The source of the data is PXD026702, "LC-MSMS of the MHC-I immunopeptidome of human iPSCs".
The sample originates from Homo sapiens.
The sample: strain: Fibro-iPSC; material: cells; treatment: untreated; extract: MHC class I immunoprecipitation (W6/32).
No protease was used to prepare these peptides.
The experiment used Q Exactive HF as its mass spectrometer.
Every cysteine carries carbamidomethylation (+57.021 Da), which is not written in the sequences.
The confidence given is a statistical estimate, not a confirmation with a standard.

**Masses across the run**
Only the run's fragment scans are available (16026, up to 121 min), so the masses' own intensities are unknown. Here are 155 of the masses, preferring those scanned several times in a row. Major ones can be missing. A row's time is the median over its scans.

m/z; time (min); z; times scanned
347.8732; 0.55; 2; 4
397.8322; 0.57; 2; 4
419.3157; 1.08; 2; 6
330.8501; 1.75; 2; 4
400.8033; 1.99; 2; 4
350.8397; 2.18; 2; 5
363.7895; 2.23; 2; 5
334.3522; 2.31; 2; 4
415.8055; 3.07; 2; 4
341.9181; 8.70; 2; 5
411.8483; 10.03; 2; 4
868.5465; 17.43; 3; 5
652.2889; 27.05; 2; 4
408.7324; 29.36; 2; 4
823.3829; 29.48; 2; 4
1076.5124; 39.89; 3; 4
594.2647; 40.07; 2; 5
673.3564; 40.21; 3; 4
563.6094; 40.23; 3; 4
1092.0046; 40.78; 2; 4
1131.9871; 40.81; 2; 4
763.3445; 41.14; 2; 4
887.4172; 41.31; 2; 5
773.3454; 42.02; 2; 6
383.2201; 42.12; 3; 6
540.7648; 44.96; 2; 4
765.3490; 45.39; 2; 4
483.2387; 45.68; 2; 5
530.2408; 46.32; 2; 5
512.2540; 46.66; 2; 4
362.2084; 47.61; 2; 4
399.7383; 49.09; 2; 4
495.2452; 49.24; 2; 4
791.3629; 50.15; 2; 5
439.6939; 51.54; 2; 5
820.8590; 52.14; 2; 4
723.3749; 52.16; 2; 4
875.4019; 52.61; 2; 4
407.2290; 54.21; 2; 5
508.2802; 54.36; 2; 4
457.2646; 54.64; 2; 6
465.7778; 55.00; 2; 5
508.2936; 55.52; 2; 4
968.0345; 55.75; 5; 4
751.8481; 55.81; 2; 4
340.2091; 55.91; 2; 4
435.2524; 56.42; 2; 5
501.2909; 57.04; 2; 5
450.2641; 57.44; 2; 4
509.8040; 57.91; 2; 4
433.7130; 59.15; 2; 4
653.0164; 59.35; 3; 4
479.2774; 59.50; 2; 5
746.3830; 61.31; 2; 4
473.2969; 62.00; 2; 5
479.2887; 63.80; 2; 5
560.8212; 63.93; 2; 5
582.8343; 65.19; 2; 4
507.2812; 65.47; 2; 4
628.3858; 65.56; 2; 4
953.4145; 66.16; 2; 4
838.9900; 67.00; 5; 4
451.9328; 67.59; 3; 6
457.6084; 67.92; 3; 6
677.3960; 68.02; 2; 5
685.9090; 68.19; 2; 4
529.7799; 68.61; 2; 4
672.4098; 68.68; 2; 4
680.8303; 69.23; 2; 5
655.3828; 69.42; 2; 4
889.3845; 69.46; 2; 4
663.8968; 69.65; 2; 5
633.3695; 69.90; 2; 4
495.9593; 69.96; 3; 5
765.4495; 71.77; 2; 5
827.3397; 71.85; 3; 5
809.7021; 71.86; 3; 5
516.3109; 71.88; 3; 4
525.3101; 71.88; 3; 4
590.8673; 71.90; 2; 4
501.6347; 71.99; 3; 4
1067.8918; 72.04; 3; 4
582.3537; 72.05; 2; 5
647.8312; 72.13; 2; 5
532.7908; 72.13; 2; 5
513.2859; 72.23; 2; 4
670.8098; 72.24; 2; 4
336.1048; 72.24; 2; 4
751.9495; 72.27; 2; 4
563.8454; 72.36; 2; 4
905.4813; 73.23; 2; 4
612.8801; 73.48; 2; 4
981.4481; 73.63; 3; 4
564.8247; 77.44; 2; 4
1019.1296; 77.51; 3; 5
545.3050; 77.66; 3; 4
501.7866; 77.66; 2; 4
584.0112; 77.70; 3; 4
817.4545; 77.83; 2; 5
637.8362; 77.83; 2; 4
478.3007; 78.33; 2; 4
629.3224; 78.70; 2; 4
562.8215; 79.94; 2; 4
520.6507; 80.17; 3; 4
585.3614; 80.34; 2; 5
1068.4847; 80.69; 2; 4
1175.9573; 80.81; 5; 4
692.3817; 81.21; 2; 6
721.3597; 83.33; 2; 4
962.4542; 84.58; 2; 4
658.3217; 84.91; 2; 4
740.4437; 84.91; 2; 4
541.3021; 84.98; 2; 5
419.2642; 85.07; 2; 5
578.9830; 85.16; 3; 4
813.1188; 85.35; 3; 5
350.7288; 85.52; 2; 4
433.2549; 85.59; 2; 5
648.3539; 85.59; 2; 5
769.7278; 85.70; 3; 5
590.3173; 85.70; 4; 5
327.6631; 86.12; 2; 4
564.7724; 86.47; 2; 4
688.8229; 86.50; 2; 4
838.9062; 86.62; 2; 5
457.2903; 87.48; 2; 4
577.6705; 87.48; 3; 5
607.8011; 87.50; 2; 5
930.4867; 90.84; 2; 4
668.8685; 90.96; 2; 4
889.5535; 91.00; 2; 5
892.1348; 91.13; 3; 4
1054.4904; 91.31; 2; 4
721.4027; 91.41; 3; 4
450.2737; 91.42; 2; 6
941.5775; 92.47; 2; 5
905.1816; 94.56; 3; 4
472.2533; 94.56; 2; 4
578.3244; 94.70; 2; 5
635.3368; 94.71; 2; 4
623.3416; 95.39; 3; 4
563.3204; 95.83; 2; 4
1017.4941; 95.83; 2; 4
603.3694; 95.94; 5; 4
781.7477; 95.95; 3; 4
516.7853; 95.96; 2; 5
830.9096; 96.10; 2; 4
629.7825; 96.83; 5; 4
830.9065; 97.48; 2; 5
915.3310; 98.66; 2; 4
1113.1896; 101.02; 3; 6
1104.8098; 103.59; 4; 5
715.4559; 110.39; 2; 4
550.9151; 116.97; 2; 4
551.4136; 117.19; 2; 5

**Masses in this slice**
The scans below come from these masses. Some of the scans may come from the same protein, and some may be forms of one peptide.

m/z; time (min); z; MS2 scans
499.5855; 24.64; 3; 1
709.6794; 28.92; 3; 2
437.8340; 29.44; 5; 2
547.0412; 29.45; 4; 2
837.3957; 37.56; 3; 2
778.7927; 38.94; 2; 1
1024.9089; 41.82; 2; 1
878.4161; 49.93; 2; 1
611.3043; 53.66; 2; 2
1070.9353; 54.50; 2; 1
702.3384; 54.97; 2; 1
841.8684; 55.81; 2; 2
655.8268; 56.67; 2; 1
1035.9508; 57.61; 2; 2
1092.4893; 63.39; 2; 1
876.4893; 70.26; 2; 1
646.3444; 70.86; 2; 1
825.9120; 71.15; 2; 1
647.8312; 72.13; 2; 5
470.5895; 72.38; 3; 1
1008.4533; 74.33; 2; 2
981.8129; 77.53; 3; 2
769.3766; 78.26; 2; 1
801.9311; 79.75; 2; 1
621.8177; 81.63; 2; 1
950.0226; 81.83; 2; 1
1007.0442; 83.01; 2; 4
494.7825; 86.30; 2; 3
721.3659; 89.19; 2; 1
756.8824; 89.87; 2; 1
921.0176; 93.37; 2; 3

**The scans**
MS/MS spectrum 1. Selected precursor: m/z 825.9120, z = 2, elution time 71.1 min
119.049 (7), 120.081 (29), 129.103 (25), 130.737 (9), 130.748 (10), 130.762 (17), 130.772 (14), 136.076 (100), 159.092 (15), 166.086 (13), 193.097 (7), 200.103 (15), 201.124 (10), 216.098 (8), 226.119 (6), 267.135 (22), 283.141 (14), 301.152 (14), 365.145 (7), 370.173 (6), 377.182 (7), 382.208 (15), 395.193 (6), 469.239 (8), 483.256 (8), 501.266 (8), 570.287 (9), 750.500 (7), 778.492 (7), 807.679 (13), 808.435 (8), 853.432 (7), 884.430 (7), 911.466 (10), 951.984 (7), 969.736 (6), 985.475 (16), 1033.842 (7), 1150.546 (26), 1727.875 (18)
What it could be:
- AQTVTPSGQVTWQTF, probability 0.90
Source protein: Transcription factor Sp3 (SP3, Q02447)
Annotation: immonium F at 120.081; y10 at 1150.546; y2 at 267.135; b2 at 200.103; immonium W at 159.092; b4-18 at 382.208; b3-18 at 283.141; b3 at 301.152; y1 at 166.086; int(PSGQVT) at 570.287; b5-18 at 483.256; b5 at 501.266; int(PSGQV) at 469.239; y3-18 at 377.182; int(PSGQ) at 370.173; y3 at 395.193

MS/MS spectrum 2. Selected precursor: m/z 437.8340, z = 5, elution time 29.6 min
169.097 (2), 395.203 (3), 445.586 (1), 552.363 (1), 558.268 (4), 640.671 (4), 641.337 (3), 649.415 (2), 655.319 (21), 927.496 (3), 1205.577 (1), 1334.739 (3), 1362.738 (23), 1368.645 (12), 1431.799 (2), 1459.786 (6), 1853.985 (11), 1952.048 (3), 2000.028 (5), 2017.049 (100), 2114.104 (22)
What it could be:
- APPARPVKGAYREHPYGRY, probability 0.90
Source protein: KH domain-containing, RNA-binding, signal transduction-associated protein 1 (KHDRBS1, Q07666)
Annotation: y17 at 2017.049; y18 at 2114.104; y5 at 655.319; y11 at 1368.645; y17-17 at 2000.028; y16^3 at 640.671; y4 at 558.268; y3 at 395.203; int(PARPVK) at 649.415; b2 at 169.097

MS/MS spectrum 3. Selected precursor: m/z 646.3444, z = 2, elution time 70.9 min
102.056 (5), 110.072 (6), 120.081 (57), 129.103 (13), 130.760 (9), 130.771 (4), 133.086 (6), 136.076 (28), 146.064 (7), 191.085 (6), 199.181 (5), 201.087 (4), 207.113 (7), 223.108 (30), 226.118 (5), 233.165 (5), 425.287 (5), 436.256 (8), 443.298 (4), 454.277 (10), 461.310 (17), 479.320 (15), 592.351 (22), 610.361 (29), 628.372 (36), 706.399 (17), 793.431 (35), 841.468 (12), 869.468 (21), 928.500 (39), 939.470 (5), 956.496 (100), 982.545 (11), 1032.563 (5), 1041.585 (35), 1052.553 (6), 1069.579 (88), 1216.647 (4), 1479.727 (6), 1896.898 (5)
What it could be:
- SPLRPQNYLFG, probability 0.95
Source protein: Nucleophosmin (NPM1, P06748)
Annotation: b8 at 956.496; b9 at 1069.579; immonium F at 120.081; a8 at 928.500; b7 at 793.431; a9 at 1041.585; y2 at 223.108; immonium Y at 136.076; int(PLRPQN) at 706.399; b4 at 454.277; b9-17 at 1052.553; int(PQ) at 226.118; b8-17 at 939.470; b10 at 1216.647

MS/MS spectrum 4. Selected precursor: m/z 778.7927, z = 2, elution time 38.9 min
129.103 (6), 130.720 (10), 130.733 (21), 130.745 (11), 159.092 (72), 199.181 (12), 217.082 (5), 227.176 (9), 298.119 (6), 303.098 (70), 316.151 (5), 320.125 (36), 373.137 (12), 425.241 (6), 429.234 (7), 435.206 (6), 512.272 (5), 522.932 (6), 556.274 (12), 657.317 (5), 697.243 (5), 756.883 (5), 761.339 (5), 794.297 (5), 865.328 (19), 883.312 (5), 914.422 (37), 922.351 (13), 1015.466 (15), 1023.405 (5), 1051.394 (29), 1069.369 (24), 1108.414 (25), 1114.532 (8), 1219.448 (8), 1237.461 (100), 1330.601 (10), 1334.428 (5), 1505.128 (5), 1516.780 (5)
What it could be:
- APHEDDAEGEGEWD, probability 0.90
Source protein: Ribosome quality control complex subunit TCF25 (TCF25, Q9BQ70)
Annotation: b12 at 1237.461; immonium W at 159.092; y2 at 320.125; b10 at 1051.394; b11 at 1108.414; b8 at 865.328; b9 at 922.351; int(DAEG) at 373.137; b12-18 at 1219.448; a10 at 1023.405

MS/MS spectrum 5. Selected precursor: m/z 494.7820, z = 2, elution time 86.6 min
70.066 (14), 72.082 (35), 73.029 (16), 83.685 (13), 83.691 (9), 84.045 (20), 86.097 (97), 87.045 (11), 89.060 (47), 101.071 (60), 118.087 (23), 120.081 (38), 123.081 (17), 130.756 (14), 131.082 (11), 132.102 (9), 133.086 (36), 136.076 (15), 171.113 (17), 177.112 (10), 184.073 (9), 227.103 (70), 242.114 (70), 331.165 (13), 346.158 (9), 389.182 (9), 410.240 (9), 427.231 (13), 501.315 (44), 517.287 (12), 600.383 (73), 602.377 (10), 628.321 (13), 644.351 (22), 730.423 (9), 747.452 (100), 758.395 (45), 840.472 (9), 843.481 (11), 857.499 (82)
What it could be:
- [+42.0106]-AQFVRNLV, probability 0.99
Source protein: ATP synthase F(0) complex subunit g, mitochondrial (ATP5MG, O75964)
Annotation: y6 at 747.452; immonium L/I at 86.097; y5 at 600.383; b2 at 242.114; immonium Q at 101.071; b6 at 758.395; y4 at 501.315; immonium F at 120.081; immonium V at 72.082; y1 at 118.087; b5 at 644.351; immonium Q-17 at 84.045; int(FVRN) at 517.287; b3 at 389.182; y6-17 at 730.423

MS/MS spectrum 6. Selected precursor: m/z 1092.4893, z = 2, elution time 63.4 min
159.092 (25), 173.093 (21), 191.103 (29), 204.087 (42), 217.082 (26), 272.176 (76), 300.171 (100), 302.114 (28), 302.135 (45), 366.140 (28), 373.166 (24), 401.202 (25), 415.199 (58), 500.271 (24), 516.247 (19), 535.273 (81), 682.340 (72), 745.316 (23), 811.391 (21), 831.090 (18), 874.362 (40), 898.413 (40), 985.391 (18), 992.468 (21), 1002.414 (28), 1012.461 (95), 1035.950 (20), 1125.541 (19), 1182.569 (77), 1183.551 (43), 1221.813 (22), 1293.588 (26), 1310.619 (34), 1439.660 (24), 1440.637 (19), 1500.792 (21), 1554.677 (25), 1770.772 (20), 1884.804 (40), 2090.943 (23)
What it could be:
- LWDTNDEQGLNSEFKSETA, probability 0.99
Source protein: YLP motif-containing protein 1 (YLPM1, P49750)
Annotation: b2 at 300.171; y9 at 1012.461; y5 at 535.273; y11 at 1182.569; a2 at 272.176; y6 at 682.340; b3 at 415.199; y3-18 at 302.135; y17 at 1884.804; b7 at 874.362; y8 at 898.413; y12 at 1310.619; y2 at 191.103; int(WD) at 302.114; b8 at 1002.414; y12-17 at 1293.588; int(DT) at 217.082; y14 at 1554.677; immonium W at 159.092; y13 at 1439.660; b6 at 745.316; y2-18 at 173.093; y7 at 811.391; y18^2 at 1035.950; y10 at 1125.541; b4 at 516.247; b8-17 at 985.391

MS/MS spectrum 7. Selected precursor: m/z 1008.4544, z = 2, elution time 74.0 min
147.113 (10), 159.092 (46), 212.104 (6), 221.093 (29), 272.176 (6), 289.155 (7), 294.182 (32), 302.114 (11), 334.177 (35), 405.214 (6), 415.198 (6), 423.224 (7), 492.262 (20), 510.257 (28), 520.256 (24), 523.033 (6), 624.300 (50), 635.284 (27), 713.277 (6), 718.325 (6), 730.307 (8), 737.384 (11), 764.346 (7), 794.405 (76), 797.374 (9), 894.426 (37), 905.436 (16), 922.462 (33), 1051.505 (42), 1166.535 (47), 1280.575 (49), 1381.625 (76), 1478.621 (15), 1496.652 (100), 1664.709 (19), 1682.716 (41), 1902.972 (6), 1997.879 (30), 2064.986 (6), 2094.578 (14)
What it could be:
- YGLWDTNDEQGLNSEFK, probability 0.99
Source protein: YLP motif-containing protein 1 (YLPM1, P49750)
Annotation: y13 at 1496.652; y7 at 794.405; y12 at 1381.625; y5 at 624.300; y11 at 1280.575; y10 at 1166.535; immonium W at 159.092; y9 at 1051.505; b3 at 334.177; y8 at 922.462; y2 at 294.182; b2 at 221.093; y4 at 510.257; b5 at 635.284; b4 at 520.256; a4 at 492.262; y14-18 at 1664.709; y8-17 at 905.436; int(WD) at 302.114; y6 at 737.384; y1 at 147.113; y3 at 423.224; b6-18 at 718.325; y3-18 at 405.214; int(LWD) at 415.198

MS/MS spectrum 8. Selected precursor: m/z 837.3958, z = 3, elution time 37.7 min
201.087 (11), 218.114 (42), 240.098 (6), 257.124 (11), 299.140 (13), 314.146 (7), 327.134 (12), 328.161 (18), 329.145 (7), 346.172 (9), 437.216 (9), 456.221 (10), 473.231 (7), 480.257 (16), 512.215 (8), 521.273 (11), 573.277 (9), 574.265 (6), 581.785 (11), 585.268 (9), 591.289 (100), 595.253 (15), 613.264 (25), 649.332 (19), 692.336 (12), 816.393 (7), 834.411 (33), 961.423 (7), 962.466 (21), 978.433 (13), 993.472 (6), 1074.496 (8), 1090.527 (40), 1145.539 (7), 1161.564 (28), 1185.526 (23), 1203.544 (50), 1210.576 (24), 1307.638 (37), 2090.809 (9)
What it could be:
- YYGQTPGPGGPQPPPTQQGQQQAQ, probability 0.90
Source protein: Far upstream element-binding protein 2 (KHSRP, Q92945)
Annotation: b12 at 1203.544; y2 at 218.114; y12 at 1307.638; b5 at 613.264; y11 at 1210.576; b12-18 at 1185.526; int(PPPTQQ) at 649.332; y3-18 at 328.161; b5-18 at 595.253; b10 at 978.433; a2 at 299.140; b2 at 327.134; int(PPPTQ) at 521.273; y2-17 at 201.087; int(QQ) at 257.124; y4-18 at 456.221; int(PGGPQ) at 437.216; y3 at 346.172; y5-17 at 585.268; b4 at 512.215; int(QQG) at 314.146; y3-17 at 329.145

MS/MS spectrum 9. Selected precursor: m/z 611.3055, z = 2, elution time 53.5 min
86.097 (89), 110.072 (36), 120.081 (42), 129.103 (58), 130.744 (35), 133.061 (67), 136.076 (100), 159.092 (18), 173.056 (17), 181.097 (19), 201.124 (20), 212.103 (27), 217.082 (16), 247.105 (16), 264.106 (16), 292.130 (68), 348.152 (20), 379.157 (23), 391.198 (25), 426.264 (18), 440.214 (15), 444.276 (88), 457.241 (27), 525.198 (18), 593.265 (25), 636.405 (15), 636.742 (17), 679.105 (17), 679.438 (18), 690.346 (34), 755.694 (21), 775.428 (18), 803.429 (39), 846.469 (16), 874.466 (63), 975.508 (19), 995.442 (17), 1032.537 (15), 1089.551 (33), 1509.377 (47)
What it could be:
- MRVATMLATGGN, probability 0.95
Source protein: Growth hormone-inducible transmembrane protein (GHITM, Q9H3K2)
Annotation: immonium L/I at 86.097; y1 at 133.061; b8 at 874.466; b7 at 803.429; b6 at 690.346; b11 at 1089.551; y4 at 348.152; b9 at 975.508; y2-17 at 173.056; a8 at 846.469; y3 at 247.105; b10 at 1032.537

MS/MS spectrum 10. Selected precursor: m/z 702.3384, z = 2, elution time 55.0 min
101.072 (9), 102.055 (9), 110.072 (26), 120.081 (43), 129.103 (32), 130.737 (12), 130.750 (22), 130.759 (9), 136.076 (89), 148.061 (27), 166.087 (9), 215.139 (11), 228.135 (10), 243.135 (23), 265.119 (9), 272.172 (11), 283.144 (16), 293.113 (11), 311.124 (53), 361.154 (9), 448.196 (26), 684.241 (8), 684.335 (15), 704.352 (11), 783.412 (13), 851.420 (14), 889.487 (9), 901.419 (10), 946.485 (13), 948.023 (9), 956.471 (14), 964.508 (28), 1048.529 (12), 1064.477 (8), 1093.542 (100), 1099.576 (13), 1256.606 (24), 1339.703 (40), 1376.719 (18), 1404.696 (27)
What it could be:
- FYHKQFLEYE, probability 0.99
Source protein: Ubiquitin carboxyl-terminal hydrolase 22 (USP22, Q9UPT9)
Annotation: b8 at 1093.542; immonium Y at 136.076; y2 at 311.124; immonium F at 120.081; b7 at 964.508; y1 at 148.061; immonium H at 110.072; b3 at 448.196; b9 at 1256.606; int(LE) at 243.135; a2 at 283.144; b6 at 851.420; y7 at 956.471; b7-18 at 946.485; b5 at 704.352; y2-18 at 293.113; int(LE-28) at 215.139; immonium E at 102.055; immonium Q at 101.072

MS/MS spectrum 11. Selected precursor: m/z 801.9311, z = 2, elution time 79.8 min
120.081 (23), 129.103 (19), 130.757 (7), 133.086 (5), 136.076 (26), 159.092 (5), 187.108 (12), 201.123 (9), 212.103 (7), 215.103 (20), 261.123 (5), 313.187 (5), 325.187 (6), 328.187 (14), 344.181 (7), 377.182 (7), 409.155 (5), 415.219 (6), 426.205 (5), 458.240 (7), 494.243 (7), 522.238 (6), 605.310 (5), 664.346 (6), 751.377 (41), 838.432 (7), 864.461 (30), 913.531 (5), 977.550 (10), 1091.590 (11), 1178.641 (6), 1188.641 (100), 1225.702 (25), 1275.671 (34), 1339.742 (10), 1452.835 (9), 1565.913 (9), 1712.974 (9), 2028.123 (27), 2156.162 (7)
What it could be:
- DVLSPNLISTSMLGR, probability 0.99
Source protein: Ribonuclease H2 subunit A (RNASEH2A, O75792)
Annotation: y11 at 1188.641; y7 at 751.377; y12 at 1275.671; y8 at 864.461; b2 at 215.103; b3 at 328.187; a2 at 187.108; y10 at 1091.590; y9 at 977.550; int(LS) at 201.123; int(PN) at 212.103; b4 at 415.219; int(PNL) at 325.187; y6 at 664.346

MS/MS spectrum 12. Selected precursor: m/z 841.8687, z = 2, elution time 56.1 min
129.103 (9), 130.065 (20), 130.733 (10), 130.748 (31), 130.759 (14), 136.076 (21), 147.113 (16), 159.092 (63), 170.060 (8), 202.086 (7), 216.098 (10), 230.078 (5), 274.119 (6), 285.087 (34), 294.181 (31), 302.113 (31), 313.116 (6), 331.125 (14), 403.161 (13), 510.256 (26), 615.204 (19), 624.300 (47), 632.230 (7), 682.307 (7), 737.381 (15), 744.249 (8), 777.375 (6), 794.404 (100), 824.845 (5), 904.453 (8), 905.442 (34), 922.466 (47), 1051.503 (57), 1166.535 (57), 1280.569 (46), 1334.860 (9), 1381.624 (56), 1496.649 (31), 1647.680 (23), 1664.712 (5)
Compared with scan 7, the neutral mass is about 333.17 Da lighter. The peaks in common include scan 7's y6, y7, y8, y9, y10, y11, y12 and y13. Moved by the same mass: that scan's b5 to 302.113 (b2 here).
What it could be:
- WDTNDEQGLNSEFK, probability 0.99
Source protein: YLP motif-containing protein 1 (YLPM1, P49750)
Annotation: y7 at 794.404; immonium W at 159.092; y9 at 1051.503; y10 at 1166.535; y12 at 1381.624; y5 at 624.300; y8 at 922.466; y11 at 1280.569; y8-17 at 905.442; y13 at 1496.649; y2 at 294.181; b2 at 302.113; y4 at 510.256; b5-17 at 615.204; y1 at 147.113; y6 at 737.381; int(DTN) at 331.125; b3 at 403.161; int(TN) at 216.098; y1-18 at 129.103; y8-18 at 904.453; b6-17 at 744.249; b5 at 632.230; y12-18^2 at 682.307; y7-17 at 777.375; int(DTN-18) at 313.116; a2 at 274.119; int(ND) at 230.078

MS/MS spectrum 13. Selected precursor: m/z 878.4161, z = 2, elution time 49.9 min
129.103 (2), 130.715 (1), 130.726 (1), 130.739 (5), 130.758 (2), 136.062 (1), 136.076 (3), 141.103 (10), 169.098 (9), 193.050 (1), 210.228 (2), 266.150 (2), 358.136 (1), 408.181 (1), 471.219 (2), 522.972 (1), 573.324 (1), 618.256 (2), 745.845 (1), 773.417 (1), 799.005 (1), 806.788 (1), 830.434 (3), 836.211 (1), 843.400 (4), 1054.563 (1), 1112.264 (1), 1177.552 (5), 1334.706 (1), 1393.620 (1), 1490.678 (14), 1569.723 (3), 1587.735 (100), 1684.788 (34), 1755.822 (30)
What it could be:
- APPPSESMEGPSLVRDS, probability 0.90
Source protein: Activator of basal transcription 1 (ABT1, Q9ULW3)
Annotation: y15 at 1587.735; y16 at 1684.788; precursor at 1755.822; y14 at 1490.678; a2 at 141.103; b2 at 169.098; y11 at 1177.552; y15-18 at 1569.723; y8 at 830.434; b3 at 266.150; y14^2 at 745.845; y7 at 773.417; y13 at 1393.620

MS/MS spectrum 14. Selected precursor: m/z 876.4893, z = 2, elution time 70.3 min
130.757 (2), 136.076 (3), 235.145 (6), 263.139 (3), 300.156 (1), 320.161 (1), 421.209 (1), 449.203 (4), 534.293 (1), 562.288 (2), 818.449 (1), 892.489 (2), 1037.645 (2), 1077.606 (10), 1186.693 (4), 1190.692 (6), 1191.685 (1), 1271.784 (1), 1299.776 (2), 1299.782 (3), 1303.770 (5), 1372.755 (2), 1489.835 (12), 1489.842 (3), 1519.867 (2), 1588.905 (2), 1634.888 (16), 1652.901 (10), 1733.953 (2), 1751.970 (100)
What it could be:
- YVGEIIGKRGIIGYDV, probability 0.99
Source protein: ATP synthase F(0) complex subunit g, mitochondrial (ATP5MG, O75964)
Annotation: precursor at 1751.970; b15 at 1634.888; y14 at 1489.835; y10 at 1077.606; a2 at 235.145; y11 at 1190.692; y12 at 1303.770; b11 at 1186.693; b4 at 449.203; immonium Y at 136.076; b2 at 263.139; b14 at 1519.867; b5 at 562.288; b12 at 1299.776; y8 at 892.489; y15 at 1588.905; a12 at 1271.784; a5 at 534.293; y11+i at 1191.685; int(GEI) at 300.156; b3 at 320.161; a4 at 421.209

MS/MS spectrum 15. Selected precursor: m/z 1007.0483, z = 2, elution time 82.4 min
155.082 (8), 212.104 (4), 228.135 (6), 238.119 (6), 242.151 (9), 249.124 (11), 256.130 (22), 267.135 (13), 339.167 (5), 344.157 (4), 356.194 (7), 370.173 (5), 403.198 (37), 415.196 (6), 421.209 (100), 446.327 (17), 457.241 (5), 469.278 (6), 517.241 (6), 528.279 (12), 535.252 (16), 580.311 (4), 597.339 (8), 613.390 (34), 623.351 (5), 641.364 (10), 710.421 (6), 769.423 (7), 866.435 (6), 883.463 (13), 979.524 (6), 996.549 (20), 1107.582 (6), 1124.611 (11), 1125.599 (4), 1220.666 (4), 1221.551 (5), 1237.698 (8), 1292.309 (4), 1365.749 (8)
What it could be:
- ISQQALQNLQLQLNPGTF, probability 0.90
Source protein: Transcription factor Sp3 (SP3, Q02447)
Annotation: y4 at 421.209; y4-18 at 403.198; int(PGT) at 256.130; b9 at 996.549; y5 at 535.252; b8 at 883.463; y2 at 267.135; b5 at 528.279; b10 at 1124.611; y2-18 at 249.124; b6 at 641.364; int(LQ) at 242.151; b12 at 1365.749; b11 at 1237.698; int(PG) at 155.082; int(LQN) at 356.194; b7 at 769.423; b10-17 at 1107.582; b8-17 at 866.435; b9-17 at 979.524; int(PGT-18) at 238.119; int(NL) at 228.135; int(SQQA) at 415.196; y5-18 at 517.241; int(LQNL) at 469.278; int(NPGT) at 370.173; b4 at 457.241; b6-18 at 623.351; int(NP) at 212.104; int(SQQ) at 344.157; b11-17 at 1220.666

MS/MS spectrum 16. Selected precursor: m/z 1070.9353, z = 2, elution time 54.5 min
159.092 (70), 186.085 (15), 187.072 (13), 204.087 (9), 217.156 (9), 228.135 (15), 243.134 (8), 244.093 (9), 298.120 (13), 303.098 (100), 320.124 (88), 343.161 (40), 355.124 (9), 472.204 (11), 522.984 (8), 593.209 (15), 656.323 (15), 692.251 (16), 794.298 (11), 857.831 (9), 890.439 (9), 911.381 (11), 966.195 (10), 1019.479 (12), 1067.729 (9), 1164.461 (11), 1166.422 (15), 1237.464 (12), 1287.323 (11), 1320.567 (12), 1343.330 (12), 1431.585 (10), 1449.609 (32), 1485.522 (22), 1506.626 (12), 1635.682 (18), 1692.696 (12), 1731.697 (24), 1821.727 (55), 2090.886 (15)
Compared with scan 4, the neutral mass is about 584.29 Da heavier. Shared peaks include that scan's y2. Moved by the same mass: scan 4's b8 to 1449.609 (b13 here), b9 to 1506.626 (b14 here), b10 to 1635.682 (b15 here), b11 to 1692.696 (b16 here), b12 to 1821.727 (b17 here).
What it could be:
- LNDLEAPHEDDAEGEGEWD, probability 0.99
Source protein: Ribosome quality control complex subunit TCF25 (TCF25, Q9BQ70)
Annotation: y2 at 320.124; immonium W at 159.092; b17 at 1821.727; b3 at 343.161; b13 at 1449.609; y13 at 1485.522; b15 at 1635.682; y6 at 692.251; b6 at 656.323; b2 at 228.135; int(DA) at 187.072; b9 at 1019.479; b14 at 1506.626; b12 at 1320.567; b16 at 1692.696; b17^2 at 911.381; int(NDLE) at 472.204; b13-18 at 1431.585; int(GEG) at 244.093; b8 at 890.439; int(LE) at 243.134

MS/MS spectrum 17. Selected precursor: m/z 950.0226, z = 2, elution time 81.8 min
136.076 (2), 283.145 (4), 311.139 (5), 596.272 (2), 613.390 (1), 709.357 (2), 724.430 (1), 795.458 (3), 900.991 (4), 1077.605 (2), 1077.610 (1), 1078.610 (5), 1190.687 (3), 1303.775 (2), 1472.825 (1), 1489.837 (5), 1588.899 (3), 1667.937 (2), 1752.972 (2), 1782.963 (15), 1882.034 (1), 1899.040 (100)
Relative to scan 14, this peptide measures about 147.07 Da heavier. Shared peaks include scan 14's y10, y11, y12, y14 and y15. Shifted by that mass: that scan's b4 to 596.272 (b5 here), b5 to 709.357 (b6 here).
What it could be:
- FYVGEIIGKRGIIGYDV, probability 0.90
Source protein: ATP synthase F(0) complex subunit g, mitochondrial (ATP5MG, O75964)
Annotation: precursor at 1899.040; b2 at 311.139; y14 at 1489.837; a2 at 283.145; y11 at 1190.687; y15 at 1588.899; y12 at 1303.775; immonium Y at 136.076; y10 at 1077.605; b6 at 709.357; b5 at 596.272

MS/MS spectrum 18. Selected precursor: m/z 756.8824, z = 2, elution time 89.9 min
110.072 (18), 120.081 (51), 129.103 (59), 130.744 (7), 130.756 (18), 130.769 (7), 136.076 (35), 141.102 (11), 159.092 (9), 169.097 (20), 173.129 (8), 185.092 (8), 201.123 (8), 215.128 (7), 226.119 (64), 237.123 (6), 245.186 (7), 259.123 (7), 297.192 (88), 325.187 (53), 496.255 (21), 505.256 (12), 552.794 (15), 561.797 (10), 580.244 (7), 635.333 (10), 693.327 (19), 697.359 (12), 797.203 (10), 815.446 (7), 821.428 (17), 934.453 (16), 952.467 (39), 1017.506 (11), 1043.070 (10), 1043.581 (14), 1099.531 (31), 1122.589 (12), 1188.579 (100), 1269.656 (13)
What it could be:
- PAGVPMSTYLKMFA, probability 0.90
Source protein: Ubiquinol-cytochrome c reductase complex assembly factor 6 (UQCC6, Q69YU5)
Annotation: y10 at 1188.579; a4 at 297.192; b3 at 226.119; b4 at 325.187; immonium F at 120.081; immonium Y at 136.076; y4 at 496.255; b2 at 169.097; int(PMSTYL) at 693.327; b10 at 1017.506; a2 at 141.102; int(PMSTY) at 580.244; y2 at 237.123

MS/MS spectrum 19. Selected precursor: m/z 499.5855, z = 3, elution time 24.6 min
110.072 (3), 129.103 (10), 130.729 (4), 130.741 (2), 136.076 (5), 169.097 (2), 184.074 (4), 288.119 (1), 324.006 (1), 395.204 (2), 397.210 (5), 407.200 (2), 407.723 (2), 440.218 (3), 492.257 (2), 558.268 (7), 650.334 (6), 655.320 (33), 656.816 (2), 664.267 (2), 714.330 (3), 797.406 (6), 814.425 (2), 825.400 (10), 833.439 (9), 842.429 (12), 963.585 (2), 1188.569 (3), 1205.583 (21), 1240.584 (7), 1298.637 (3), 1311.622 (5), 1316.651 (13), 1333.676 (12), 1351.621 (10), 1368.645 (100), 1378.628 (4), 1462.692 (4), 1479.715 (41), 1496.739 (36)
Against scan 2, this peptide measures about 688.40 Da lighter. Recurring here: that scan's y3, y4, y5 and y11.
What it could be:
- KGAYREHPYGRY, probability 0.99
Source protein: KH domain-containing, RNA-binding, signal transduction-associated protein 1 (KHDRBS1, Q07666)
Annotation: y11 at 1368.645; precursor at 1496.739; y5 at 655.320; b7 at 842.429; y11-17 at 1351.621; b7-17 at 825.400; y4 at 558.268; y9 at 1240.584; y10 at 1311.622; immonium Y at 136.076; immonium H at 110.072; b11-17 at 1298.637; y3 at 395.204; b2-17 at 169.097

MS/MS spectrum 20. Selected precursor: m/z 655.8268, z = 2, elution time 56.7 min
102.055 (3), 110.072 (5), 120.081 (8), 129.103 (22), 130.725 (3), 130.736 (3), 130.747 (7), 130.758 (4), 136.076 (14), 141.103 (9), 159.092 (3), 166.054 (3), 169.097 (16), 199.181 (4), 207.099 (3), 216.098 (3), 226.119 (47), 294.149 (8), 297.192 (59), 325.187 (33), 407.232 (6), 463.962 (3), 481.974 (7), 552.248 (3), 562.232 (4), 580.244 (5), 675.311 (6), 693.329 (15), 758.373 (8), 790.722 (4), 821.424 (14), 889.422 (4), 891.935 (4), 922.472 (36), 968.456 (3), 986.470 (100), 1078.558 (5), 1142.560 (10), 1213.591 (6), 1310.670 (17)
Relative to scan 18, the neutral mass is about 202.11 Da lighter. Recurring here: that scan's b2, b3 and b4. Moved by the same mass: that scan's y4 to 294.149 (y2 here), y10 to 986.470 (y8 here).
What it could be:
- PAGVPMSTYLKM[+15.9949], probability 0.99
Source protein: Ubiquinol-cytochrome c reductase complex assembly factor 6 (UQCC6, Q69YU5)
Annotation: y8 at 986.470; a4 at 297.192; b3 at 226.119; y8-64 at 922.472; b4 at 325.187; b2 at 169.097; int(PMSTYL) at 693.329; immonium Y at 136.076; y10 at 1142.560; a2 at 141.103; y2 at 294.149; y6 at 758.373; y11 at 1213.591; y3 at 407.232; int(PMSTY) at 580.244; y10-64 at 1078.558; y7 at 889.422; y8-18 at 968.456; y1 at 166.054; y1-64 at 102.055

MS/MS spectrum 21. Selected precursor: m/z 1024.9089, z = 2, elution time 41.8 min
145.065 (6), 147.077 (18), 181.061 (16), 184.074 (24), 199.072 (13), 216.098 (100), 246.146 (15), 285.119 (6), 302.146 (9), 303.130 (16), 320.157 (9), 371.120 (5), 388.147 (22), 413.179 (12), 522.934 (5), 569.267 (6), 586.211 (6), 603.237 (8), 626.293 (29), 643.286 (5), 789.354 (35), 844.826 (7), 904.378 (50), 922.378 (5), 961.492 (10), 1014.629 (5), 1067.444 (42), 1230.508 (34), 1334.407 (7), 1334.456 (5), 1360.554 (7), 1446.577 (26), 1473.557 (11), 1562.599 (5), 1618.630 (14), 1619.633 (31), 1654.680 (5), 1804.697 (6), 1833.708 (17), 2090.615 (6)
What it could be:
- SQSQGDSEYYDYGHGEVQ, probability 0.99
Source protein: KH domain-containing, RNA-binding, signal transduction-associated protein 1 (KHDRBS1, Q07666)
Annotation: b2 at 216.098; y8 at 904.378; y9 at 1067.444; y7 at 789.354; y10 at 1230.508; y6 at 626.293; y12 at 1446.577; int(SQGD) at 388.147; y1 at 147.077; y16 at 1833.708; b3 at 303.130; y2 at 246.146; y14 at 1618.630; b2-17 at 199.072; b4-18 at 413.179; b6 at 603.237; y5 at 569.267; b3-18 at 285.119; b6-17 at 586.211

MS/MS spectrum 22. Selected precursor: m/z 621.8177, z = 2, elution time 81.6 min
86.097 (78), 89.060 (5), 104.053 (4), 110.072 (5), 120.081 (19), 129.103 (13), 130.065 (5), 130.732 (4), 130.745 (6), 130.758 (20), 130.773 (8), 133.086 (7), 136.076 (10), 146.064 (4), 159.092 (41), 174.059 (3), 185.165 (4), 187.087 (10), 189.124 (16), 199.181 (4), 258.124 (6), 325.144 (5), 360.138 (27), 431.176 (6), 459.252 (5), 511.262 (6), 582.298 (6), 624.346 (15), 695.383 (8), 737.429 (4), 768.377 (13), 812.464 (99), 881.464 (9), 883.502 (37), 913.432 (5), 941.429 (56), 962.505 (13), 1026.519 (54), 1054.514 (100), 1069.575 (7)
What it could be:
- [+42.0106]-MWAPREQLLG, probability 0.99
Source protein: Zinc finger protein 589 (ZNF589, Q86UQ0)
Annotation: b8 at 1054.514; y7 at 812.464; immonium L/I at 86.097; b7 at 941.429; a8 at 1026.519; immonium W at 159.092; y8 at 883.502; b2 at 360.138; y2 at 189.124; int(PREQL) at 624.346; y9 at 1069.575; int(PREQ) at 511.262; int(WA) at 258.124; b3 at 431.176; a7 at 913.432; int(PREQLL) at 737.429; a1 at 146.064; immonium M at 104.053; b1 at 174.059

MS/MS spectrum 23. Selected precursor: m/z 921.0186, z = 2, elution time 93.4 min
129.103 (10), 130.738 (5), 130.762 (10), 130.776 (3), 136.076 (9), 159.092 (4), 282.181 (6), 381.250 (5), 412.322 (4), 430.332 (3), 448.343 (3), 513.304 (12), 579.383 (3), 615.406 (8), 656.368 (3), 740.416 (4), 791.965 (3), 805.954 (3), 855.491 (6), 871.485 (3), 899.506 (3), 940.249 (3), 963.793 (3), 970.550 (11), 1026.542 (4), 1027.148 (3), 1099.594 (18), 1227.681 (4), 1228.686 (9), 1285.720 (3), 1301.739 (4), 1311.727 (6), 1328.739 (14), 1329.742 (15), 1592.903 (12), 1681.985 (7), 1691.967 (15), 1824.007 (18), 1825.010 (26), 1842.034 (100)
What it could be:
- [+42.0106]-AQFVRNLVEKTPALVN, probability 0.90
Source protein: ATP synthase F(0) complex subunit g, mitochondrial (ATP5MG, O75964)
Annotation: b9 at 1099.594; b11+i at 1329.742; b15-17 at 1691.967; b11 at 1328.739; y5 at 513.304; b8 at 970.550; int(PAL) at 282.181; y15-18^2 at 855.491; int(PALV) at 381.250; b10 at 1227.681; b7 at 871.485

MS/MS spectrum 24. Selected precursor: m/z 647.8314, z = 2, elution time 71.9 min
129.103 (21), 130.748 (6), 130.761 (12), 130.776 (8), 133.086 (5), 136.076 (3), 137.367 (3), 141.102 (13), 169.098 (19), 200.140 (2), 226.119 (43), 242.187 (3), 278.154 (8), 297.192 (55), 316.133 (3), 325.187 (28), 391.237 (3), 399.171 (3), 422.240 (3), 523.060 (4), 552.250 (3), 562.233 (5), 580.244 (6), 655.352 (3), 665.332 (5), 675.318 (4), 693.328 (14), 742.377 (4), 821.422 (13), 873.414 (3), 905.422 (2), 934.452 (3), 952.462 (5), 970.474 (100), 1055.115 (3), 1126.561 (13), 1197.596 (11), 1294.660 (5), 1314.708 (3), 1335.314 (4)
Relative to scan 20, this peptide measures about 15.99 Da lighter. Shared peaks include that scan's b2, b3 and b4. Moved by the same mass: scan 20's y2 to 278.154, y3 to 391.237, y6 to 742.377, y7 to 873.414, y8 to 970.474.
What it could be:
- PAGVPMSTYLKM, probability 0.99
Source protein: Ubiquinol-cytochrome c reductase complex assembly factor 6 (UQCC6, Q69YU5)
Annotation: y8 at 970.474; a4 at 297.192; b3 at 226.119; b4 at 325.187; b2 at 169.098; int(PMSTYL) at 693.328; a2 at 141.102; y10 at 1126.561; y11 at 1197.596; y2 at 278.154; int(PMSTY) at 580.244; precursor at 1294.660; y8-18 at 952.462; y6 at 742.377; y3 at 391.237; immonium Y at 136.076; y7 at 873.414; int(PMS) at 316.133; y5 at 655.352; int(LK) at 242.187; b5 at 422.240

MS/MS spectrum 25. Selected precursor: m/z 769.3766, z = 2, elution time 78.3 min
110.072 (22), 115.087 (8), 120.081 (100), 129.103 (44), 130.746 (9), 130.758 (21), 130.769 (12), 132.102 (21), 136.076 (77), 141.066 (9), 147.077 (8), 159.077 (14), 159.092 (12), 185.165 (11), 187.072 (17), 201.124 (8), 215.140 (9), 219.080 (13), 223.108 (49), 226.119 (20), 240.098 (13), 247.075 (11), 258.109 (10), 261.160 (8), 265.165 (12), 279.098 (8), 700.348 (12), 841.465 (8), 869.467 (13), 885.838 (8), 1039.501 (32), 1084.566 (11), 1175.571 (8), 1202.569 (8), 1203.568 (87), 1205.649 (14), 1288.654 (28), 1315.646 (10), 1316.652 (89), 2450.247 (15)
Against scan 3, this peptide measures about 246.06 Da heavier. The peaks in common include scan 3's y2. Moved by the same mass: scan 3's b4 to 700.348 (b6 here), b7 to 1039.501 (b9 here), b8 to 1202.569 (b10 here), b9 to 1315.646 (b11 here).
What it could be:
- DMSPLRPQNYLFG, probability 0.90
Source protein: Nucleophosmin (NPM1, P06748)
Annotation: immonium F at 120.081; immonium Y at 136.076; y2 at 223.108; b9 at 1039.501; a2 at 219.080; b6 at 700.348; b2 at 247.075; b11 at 1315.646; b10 at 1202.569

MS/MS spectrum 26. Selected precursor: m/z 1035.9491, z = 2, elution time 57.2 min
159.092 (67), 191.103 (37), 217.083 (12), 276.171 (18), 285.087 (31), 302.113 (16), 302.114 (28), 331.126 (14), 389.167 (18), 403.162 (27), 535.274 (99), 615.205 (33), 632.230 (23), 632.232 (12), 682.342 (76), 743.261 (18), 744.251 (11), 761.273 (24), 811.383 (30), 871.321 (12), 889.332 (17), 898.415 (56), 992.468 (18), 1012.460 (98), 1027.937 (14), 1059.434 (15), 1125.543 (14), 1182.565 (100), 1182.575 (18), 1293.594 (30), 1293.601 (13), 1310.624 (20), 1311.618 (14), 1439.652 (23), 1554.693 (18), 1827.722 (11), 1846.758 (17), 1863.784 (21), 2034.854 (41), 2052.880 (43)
Compared with scan 6, the neutral mass is about 113.08 Da lighter. Recurring here: scan 6's y6, y7, y8, y9, y10, y11, y12 and y14. Shifted by that mass: that scan's b3 to 302.113 (b2 here), b4 to 403.162 (b3 here), b6 to 632.232 (b5 here), b7 to 761.273 (b6 here), b8 to 889.332 (b7 here).
What it could be:
- WDTNDEQGLNSEFKSETA, probability 0.99
Source protein: YLP motif-containing protein 1 (YLPM1, P49750)
Annotation: y11 at 1182.565; y5 at 535.274; y9 at 1012.460; y6 at 682.342; immonium W at 159.092; y8 at 898.415; y2 at 191.103; b5-17 at 615.205; y12-17 at 1293.594; y7 at 811.383; b3 at 403.162; b6 at 761.273; b16-17 at 1863.784; y12 at 1310.624; y14 at 1554.693; int(FK) at 276.171; y4-18 at 389.167; b6-18 at 743.261; b7 at 889.332; b2 at 302.113; b9 at 1059.434; int(DTN) at 331.126; y12+i at 1311.618; y10 at 1125.543; b7-18 at 871.321; b5 at 632.232; int(DT) at 217.083; b6-17 at 744.251

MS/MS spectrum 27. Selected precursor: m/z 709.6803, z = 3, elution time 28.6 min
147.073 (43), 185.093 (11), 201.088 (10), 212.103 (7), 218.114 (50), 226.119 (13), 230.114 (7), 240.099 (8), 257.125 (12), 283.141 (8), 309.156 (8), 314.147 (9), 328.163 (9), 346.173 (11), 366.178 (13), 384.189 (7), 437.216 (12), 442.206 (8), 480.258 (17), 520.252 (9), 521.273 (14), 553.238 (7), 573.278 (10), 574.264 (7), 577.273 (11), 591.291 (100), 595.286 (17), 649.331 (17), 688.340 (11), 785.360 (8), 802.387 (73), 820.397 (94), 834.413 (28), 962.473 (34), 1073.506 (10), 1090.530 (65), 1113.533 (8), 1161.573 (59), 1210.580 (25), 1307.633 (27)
Compared with scan 8, this peptide measures about 383.15 Da lighter. Recurring here: scan 8's y2, y3, y11 and y12. Shifted by that mass: that scan's b5 to 230.114 (b2 here), b10 to 595.286 (b7 here), b12 to 820.397 (b9 here).
What it could be:
- QTPGPGGPQPPPTQQGQQQAQ, probability 0.90
Source protein: Far upstream element-binding protein 2 (KHSRP, Q92945)
Annotation: b9 at 820.397; b9-18 at 802.387; y2 at 218.114; y12 at 1307.633; y11 at 1210.580; int(PPPTQQ) at 649.331; b7 at 595.286; int(PPPTQ) at 521.273; int(PQ) at 226.119; b4-18 at 366.178; int(PGGPQ) at 437.216; int(QQ) at 257.125; y3 at 346.173; b7-18 at 577.273; y2-17 at 201.088; y3-18 at 328.163; b6-18 at 520.252; int(QQG) at 314.147; b3-18 at 309.156; int(QQGQ) at 442.206; int(GPQ) at 283.141; y10 at 1113.533; b4 at 384.189; b2-18 at 212.103; b2 at 230.114

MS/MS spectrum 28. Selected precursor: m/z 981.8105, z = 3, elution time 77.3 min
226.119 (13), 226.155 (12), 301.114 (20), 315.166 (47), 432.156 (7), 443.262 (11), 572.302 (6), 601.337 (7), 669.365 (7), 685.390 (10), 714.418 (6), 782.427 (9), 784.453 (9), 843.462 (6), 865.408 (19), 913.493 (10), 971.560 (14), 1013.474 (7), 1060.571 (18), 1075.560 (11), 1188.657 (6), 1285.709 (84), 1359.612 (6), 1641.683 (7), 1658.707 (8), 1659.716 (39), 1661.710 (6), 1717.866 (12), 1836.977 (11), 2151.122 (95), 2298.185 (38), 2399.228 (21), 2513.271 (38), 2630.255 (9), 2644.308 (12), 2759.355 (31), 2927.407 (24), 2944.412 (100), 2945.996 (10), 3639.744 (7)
What it could be:
- NADMNTFPTFKFEDPKFEVIEKPQA, probability 0.90
Annotation: y11 at 1285.709; y3 at 315.166; b3 at 301.114; y9 at 1060.571; y4 at 443.262; y18^2 at 1075.560; y6 at 685.390; y8 at 913.493; y7 at 784.453; b14 at 1658.707; int(PKFEV) at 601.337; b14-17 at 1641.683; b4 at 432.156; int(PKFEVI) at 714.418; y5 at 572.302; y10 at 1188.657

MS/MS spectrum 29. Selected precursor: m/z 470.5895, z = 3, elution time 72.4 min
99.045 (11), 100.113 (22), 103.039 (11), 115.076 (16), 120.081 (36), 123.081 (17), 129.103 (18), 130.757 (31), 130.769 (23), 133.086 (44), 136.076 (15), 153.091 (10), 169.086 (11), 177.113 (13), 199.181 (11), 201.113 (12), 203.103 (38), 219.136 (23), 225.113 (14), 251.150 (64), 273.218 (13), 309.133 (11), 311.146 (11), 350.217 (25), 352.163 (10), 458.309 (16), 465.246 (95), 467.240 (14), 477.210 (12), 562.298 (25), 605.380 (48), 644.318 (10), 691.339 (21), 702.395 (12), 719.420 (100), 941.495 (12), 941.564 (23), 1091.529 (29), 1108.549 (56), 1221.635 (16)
What it could be:
- LHVDPENFRLLG, probability 0.99
Source protein: Hemoglobin subunit beta (HBB, P68871) (or a close relative)
Annotation: y6 at 719.420; b4 at 465.246; b2 at 251.150; b9 at 1108.549; y5 at 605.380; immonium F at 120.081; b9-17 at 1091.529; b3 at 350.217; b5 at 562.298; b6 at 691.339; y4 at 458.309; b10 at 1221.635; y6-17 at 702.395; int(PENFR) at 644.318; int(HVD) at 352.163

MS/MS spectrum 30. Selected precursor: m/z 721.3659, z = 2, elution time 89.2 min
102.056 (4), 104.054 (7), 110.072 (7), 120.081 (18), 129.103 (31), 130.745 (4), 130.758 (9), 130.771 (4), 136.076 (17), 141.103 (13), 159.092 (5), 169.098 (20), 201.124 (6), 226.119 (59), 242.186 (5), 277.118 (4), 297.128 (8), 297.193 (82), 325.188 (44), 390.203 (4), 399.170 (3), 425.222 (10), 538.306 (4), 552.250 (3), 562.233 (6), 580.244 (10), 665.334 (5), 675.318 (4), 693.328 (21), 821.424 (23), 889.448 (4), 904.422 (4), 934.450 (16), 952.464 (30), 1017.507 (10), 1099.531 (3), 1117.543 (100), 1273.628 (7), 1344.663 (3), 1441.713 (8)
Compared with scan 18, the neutral mass is about 71.03 Da lighter. The peaks in common include scan 18's b2, b3, b4 and b10. Moved by the same mass: scan 18's y4 to 425.222 (y3 here), y10 to 1117.543 (y9 here).
What it could be:
- PAGVPMSTYLKMF, probability 0.99
Source protein: Ubiquinol-cytochrome c reductase complex assembly factor 6 (UQCC6, Q69YU5)
Annotation: y9 at 1117.543; a4 at 297.193; b3 at 226.119; b4 at 325.188; int(PMSTYL) at 693.328; b2 at 169.098; immonium F at 120.081; immonium Y at 136.076; a2 at 141.103; int(PMSTY) at 580.244; b10 at 1017.507; y3 at 425.222; precursor at 1441.713; y2 at 297.128; y11 at 1273.628; immonium M at 104.054; int(LK) at 242.186; y7 at 889.448; b9 at 904.422; y4 at 538.306; y12 at 1344.663; y9-18 at 1099.531

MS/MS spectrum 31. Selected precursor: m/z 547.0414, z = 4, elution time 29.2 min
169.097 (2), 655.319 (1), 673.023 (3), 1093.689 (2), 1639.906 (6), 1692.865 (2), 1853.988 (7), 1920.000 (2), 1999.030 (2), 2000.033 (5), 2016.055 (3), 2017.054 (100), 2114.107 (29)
The same neutral mass as scan 2, in a different charge state and at about the same time. The peaks in common include scan 2's b2, y5, y17 and y18.
What it could be:
- APPARPVKGAYREHPYGRY, probability 0.90
Source protein: KH domain-containing, RNA-binding, signal transduction-associated protein 1 (KHDRBS1, Q07666)
Annotation: y17 at 2017.054; y18 at 2114.107; y17-17 at 2000.033; y17^3 at 673.023; y14 at 1692.865; y16 at 1920.000; b2 at 169.097; y17-18 at 1999.030; y5 at 655.319

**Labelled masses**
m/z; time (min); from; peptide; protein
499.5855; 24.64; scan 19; KGAYREHPYGRY; KHDRBS1
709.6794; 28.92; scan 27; QTPGPGGPQPPPTQQGQQQAQ; KHSRP
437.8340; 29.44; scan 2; APPARPVKGAYREHPYGRY; KHDRBS1
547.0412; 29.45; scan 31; APPARPVKGAYREHPYGRY; KHDRBS1
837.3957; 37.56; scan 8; YYGQTPGPGGPQPPPTQQGQQQAQ; KHSRP
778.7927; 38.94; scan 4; APHEDDAEGEGEWD; TCF25
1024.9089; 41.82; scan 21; SQSQGDSEYYDYGHGEVQ; KHDRBS1
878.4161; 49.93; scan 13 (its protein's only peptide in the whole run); APPPSESMEGPSLVRDS; ABT1 (rests on one peptide)
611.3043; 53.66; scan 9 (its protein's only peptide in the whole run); MRVATMLATGGN; GHITM (rests on one peptide)
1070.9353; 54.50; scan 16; LNDLEAPHEDDAEGEGEWD; TCF25
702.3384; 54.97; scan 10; FYHKQFLEYE; USP22
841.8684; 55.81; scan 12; WDTNDEQGLNSEFK; YLPM1
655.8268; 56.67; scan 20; PAGVPMSTYLKM[+15.9949]; UQCC6
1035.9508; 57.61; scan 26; WDTNDEQGLNSEFKSETA; YLPM1
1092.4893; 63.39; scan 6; LWDTNDEQGLNSEFKSETA; YLPM1
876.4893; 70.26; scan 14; YVGEIIGKRGIIGYDV; ATP5MG
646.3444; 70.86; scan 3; SPLRPQNYLFG; NPM1
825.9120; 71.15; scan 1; AQTVTPSGQVTWQTF; SP3
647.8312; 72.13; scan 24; PAGVPMSTYLKM; UQCC6
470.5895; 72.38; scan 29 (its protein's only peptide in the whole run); LHVDPENFRLLG; HBB (or a close relative) (rests on one peptide)
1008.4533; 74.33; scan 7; YGLWDTNDEQGLNSEFK; YLPM1
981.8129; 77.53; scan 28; NADMNTFPTFKFEDPKFEVIEKPQA; -
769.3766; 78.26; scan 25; DMSPLRPQNYLFG; NPM1
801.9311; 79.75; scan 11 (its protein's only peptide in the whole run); DVLSPNLISTSMLGR; RNASEH2A (rests on one peptide)
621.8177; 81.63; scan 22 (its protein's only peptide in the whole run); [+42.0106]-MWAPREQLLG; ZNF589 (rests on one peptide)
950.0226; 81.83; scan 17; FYVGEIIGKRGIIGYDV; ATP5MG
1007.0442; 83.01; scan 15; ISQQALQNLQLQLNPGTF; SP3
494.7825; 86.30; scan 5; [+42.0106]-AQFVRNLV; ATP5MG
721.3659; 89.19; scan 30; PAGVPMSTYLKMF; UQCC6
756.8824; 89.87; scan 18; PAGVPMSTYLKMFA; UQCC6
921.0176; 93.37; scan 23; [+42.0106]-AQFVRNLVEKTPALVN; ATP5MG

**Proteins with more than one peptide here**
- Scans 1 and 15: 2 peptides of Transcription factor Sp3 (SP3, Q02447). These scans cover residues 431-448 and 452-466 of its 781 residues.
- Scans 2, 19, 21 and 31: 3 peptides of KH domain-containing, RNA-binding, signal transduction-associated protein 1 (KHDRBS1, Q07666). These scans cover residues 388-405 and 425-443 of its 443 residues.
- Scans 3 and 25: 2 peptides of Nucleophosmin (NPM1, P06748). These scans cover residues 8-20 of its 294 residues.
- Scans 4 and 16: 2 peptides of Ribosome quality control complex subunit TCF25 (TCF25, Q9BQ70). These scans cover residues 658-676 of its 676 residues.
- Scans 5, 14, 17 and 23: 4 peptides of ATP synthase F(0) complex subunit g, mitochondrial (ATP5MG, O75964). These scans cover residues 2-17 and 87-103 of its 103 residues.
- Scans 6, 7, 12 and 26: 4 peptides of YLP motif-containing protein 1 (YLPM1, P49750). These scans cover residues 1580-1600 of its 2146 residues.
- Scans 8 and 27: 2 peptides of Far upstream element-binding protein 2 (KHSRP, Q92945). These scans cover residues 688-711 of its 711 residues.
- Scans 18, 20, 24 and 30: 3 peptides of Ubiquinol-cytochrome c reductase complex assembly factor 6 (UQCC6, Q69YU5). These scans cover residues 2-15 of its 71 residues.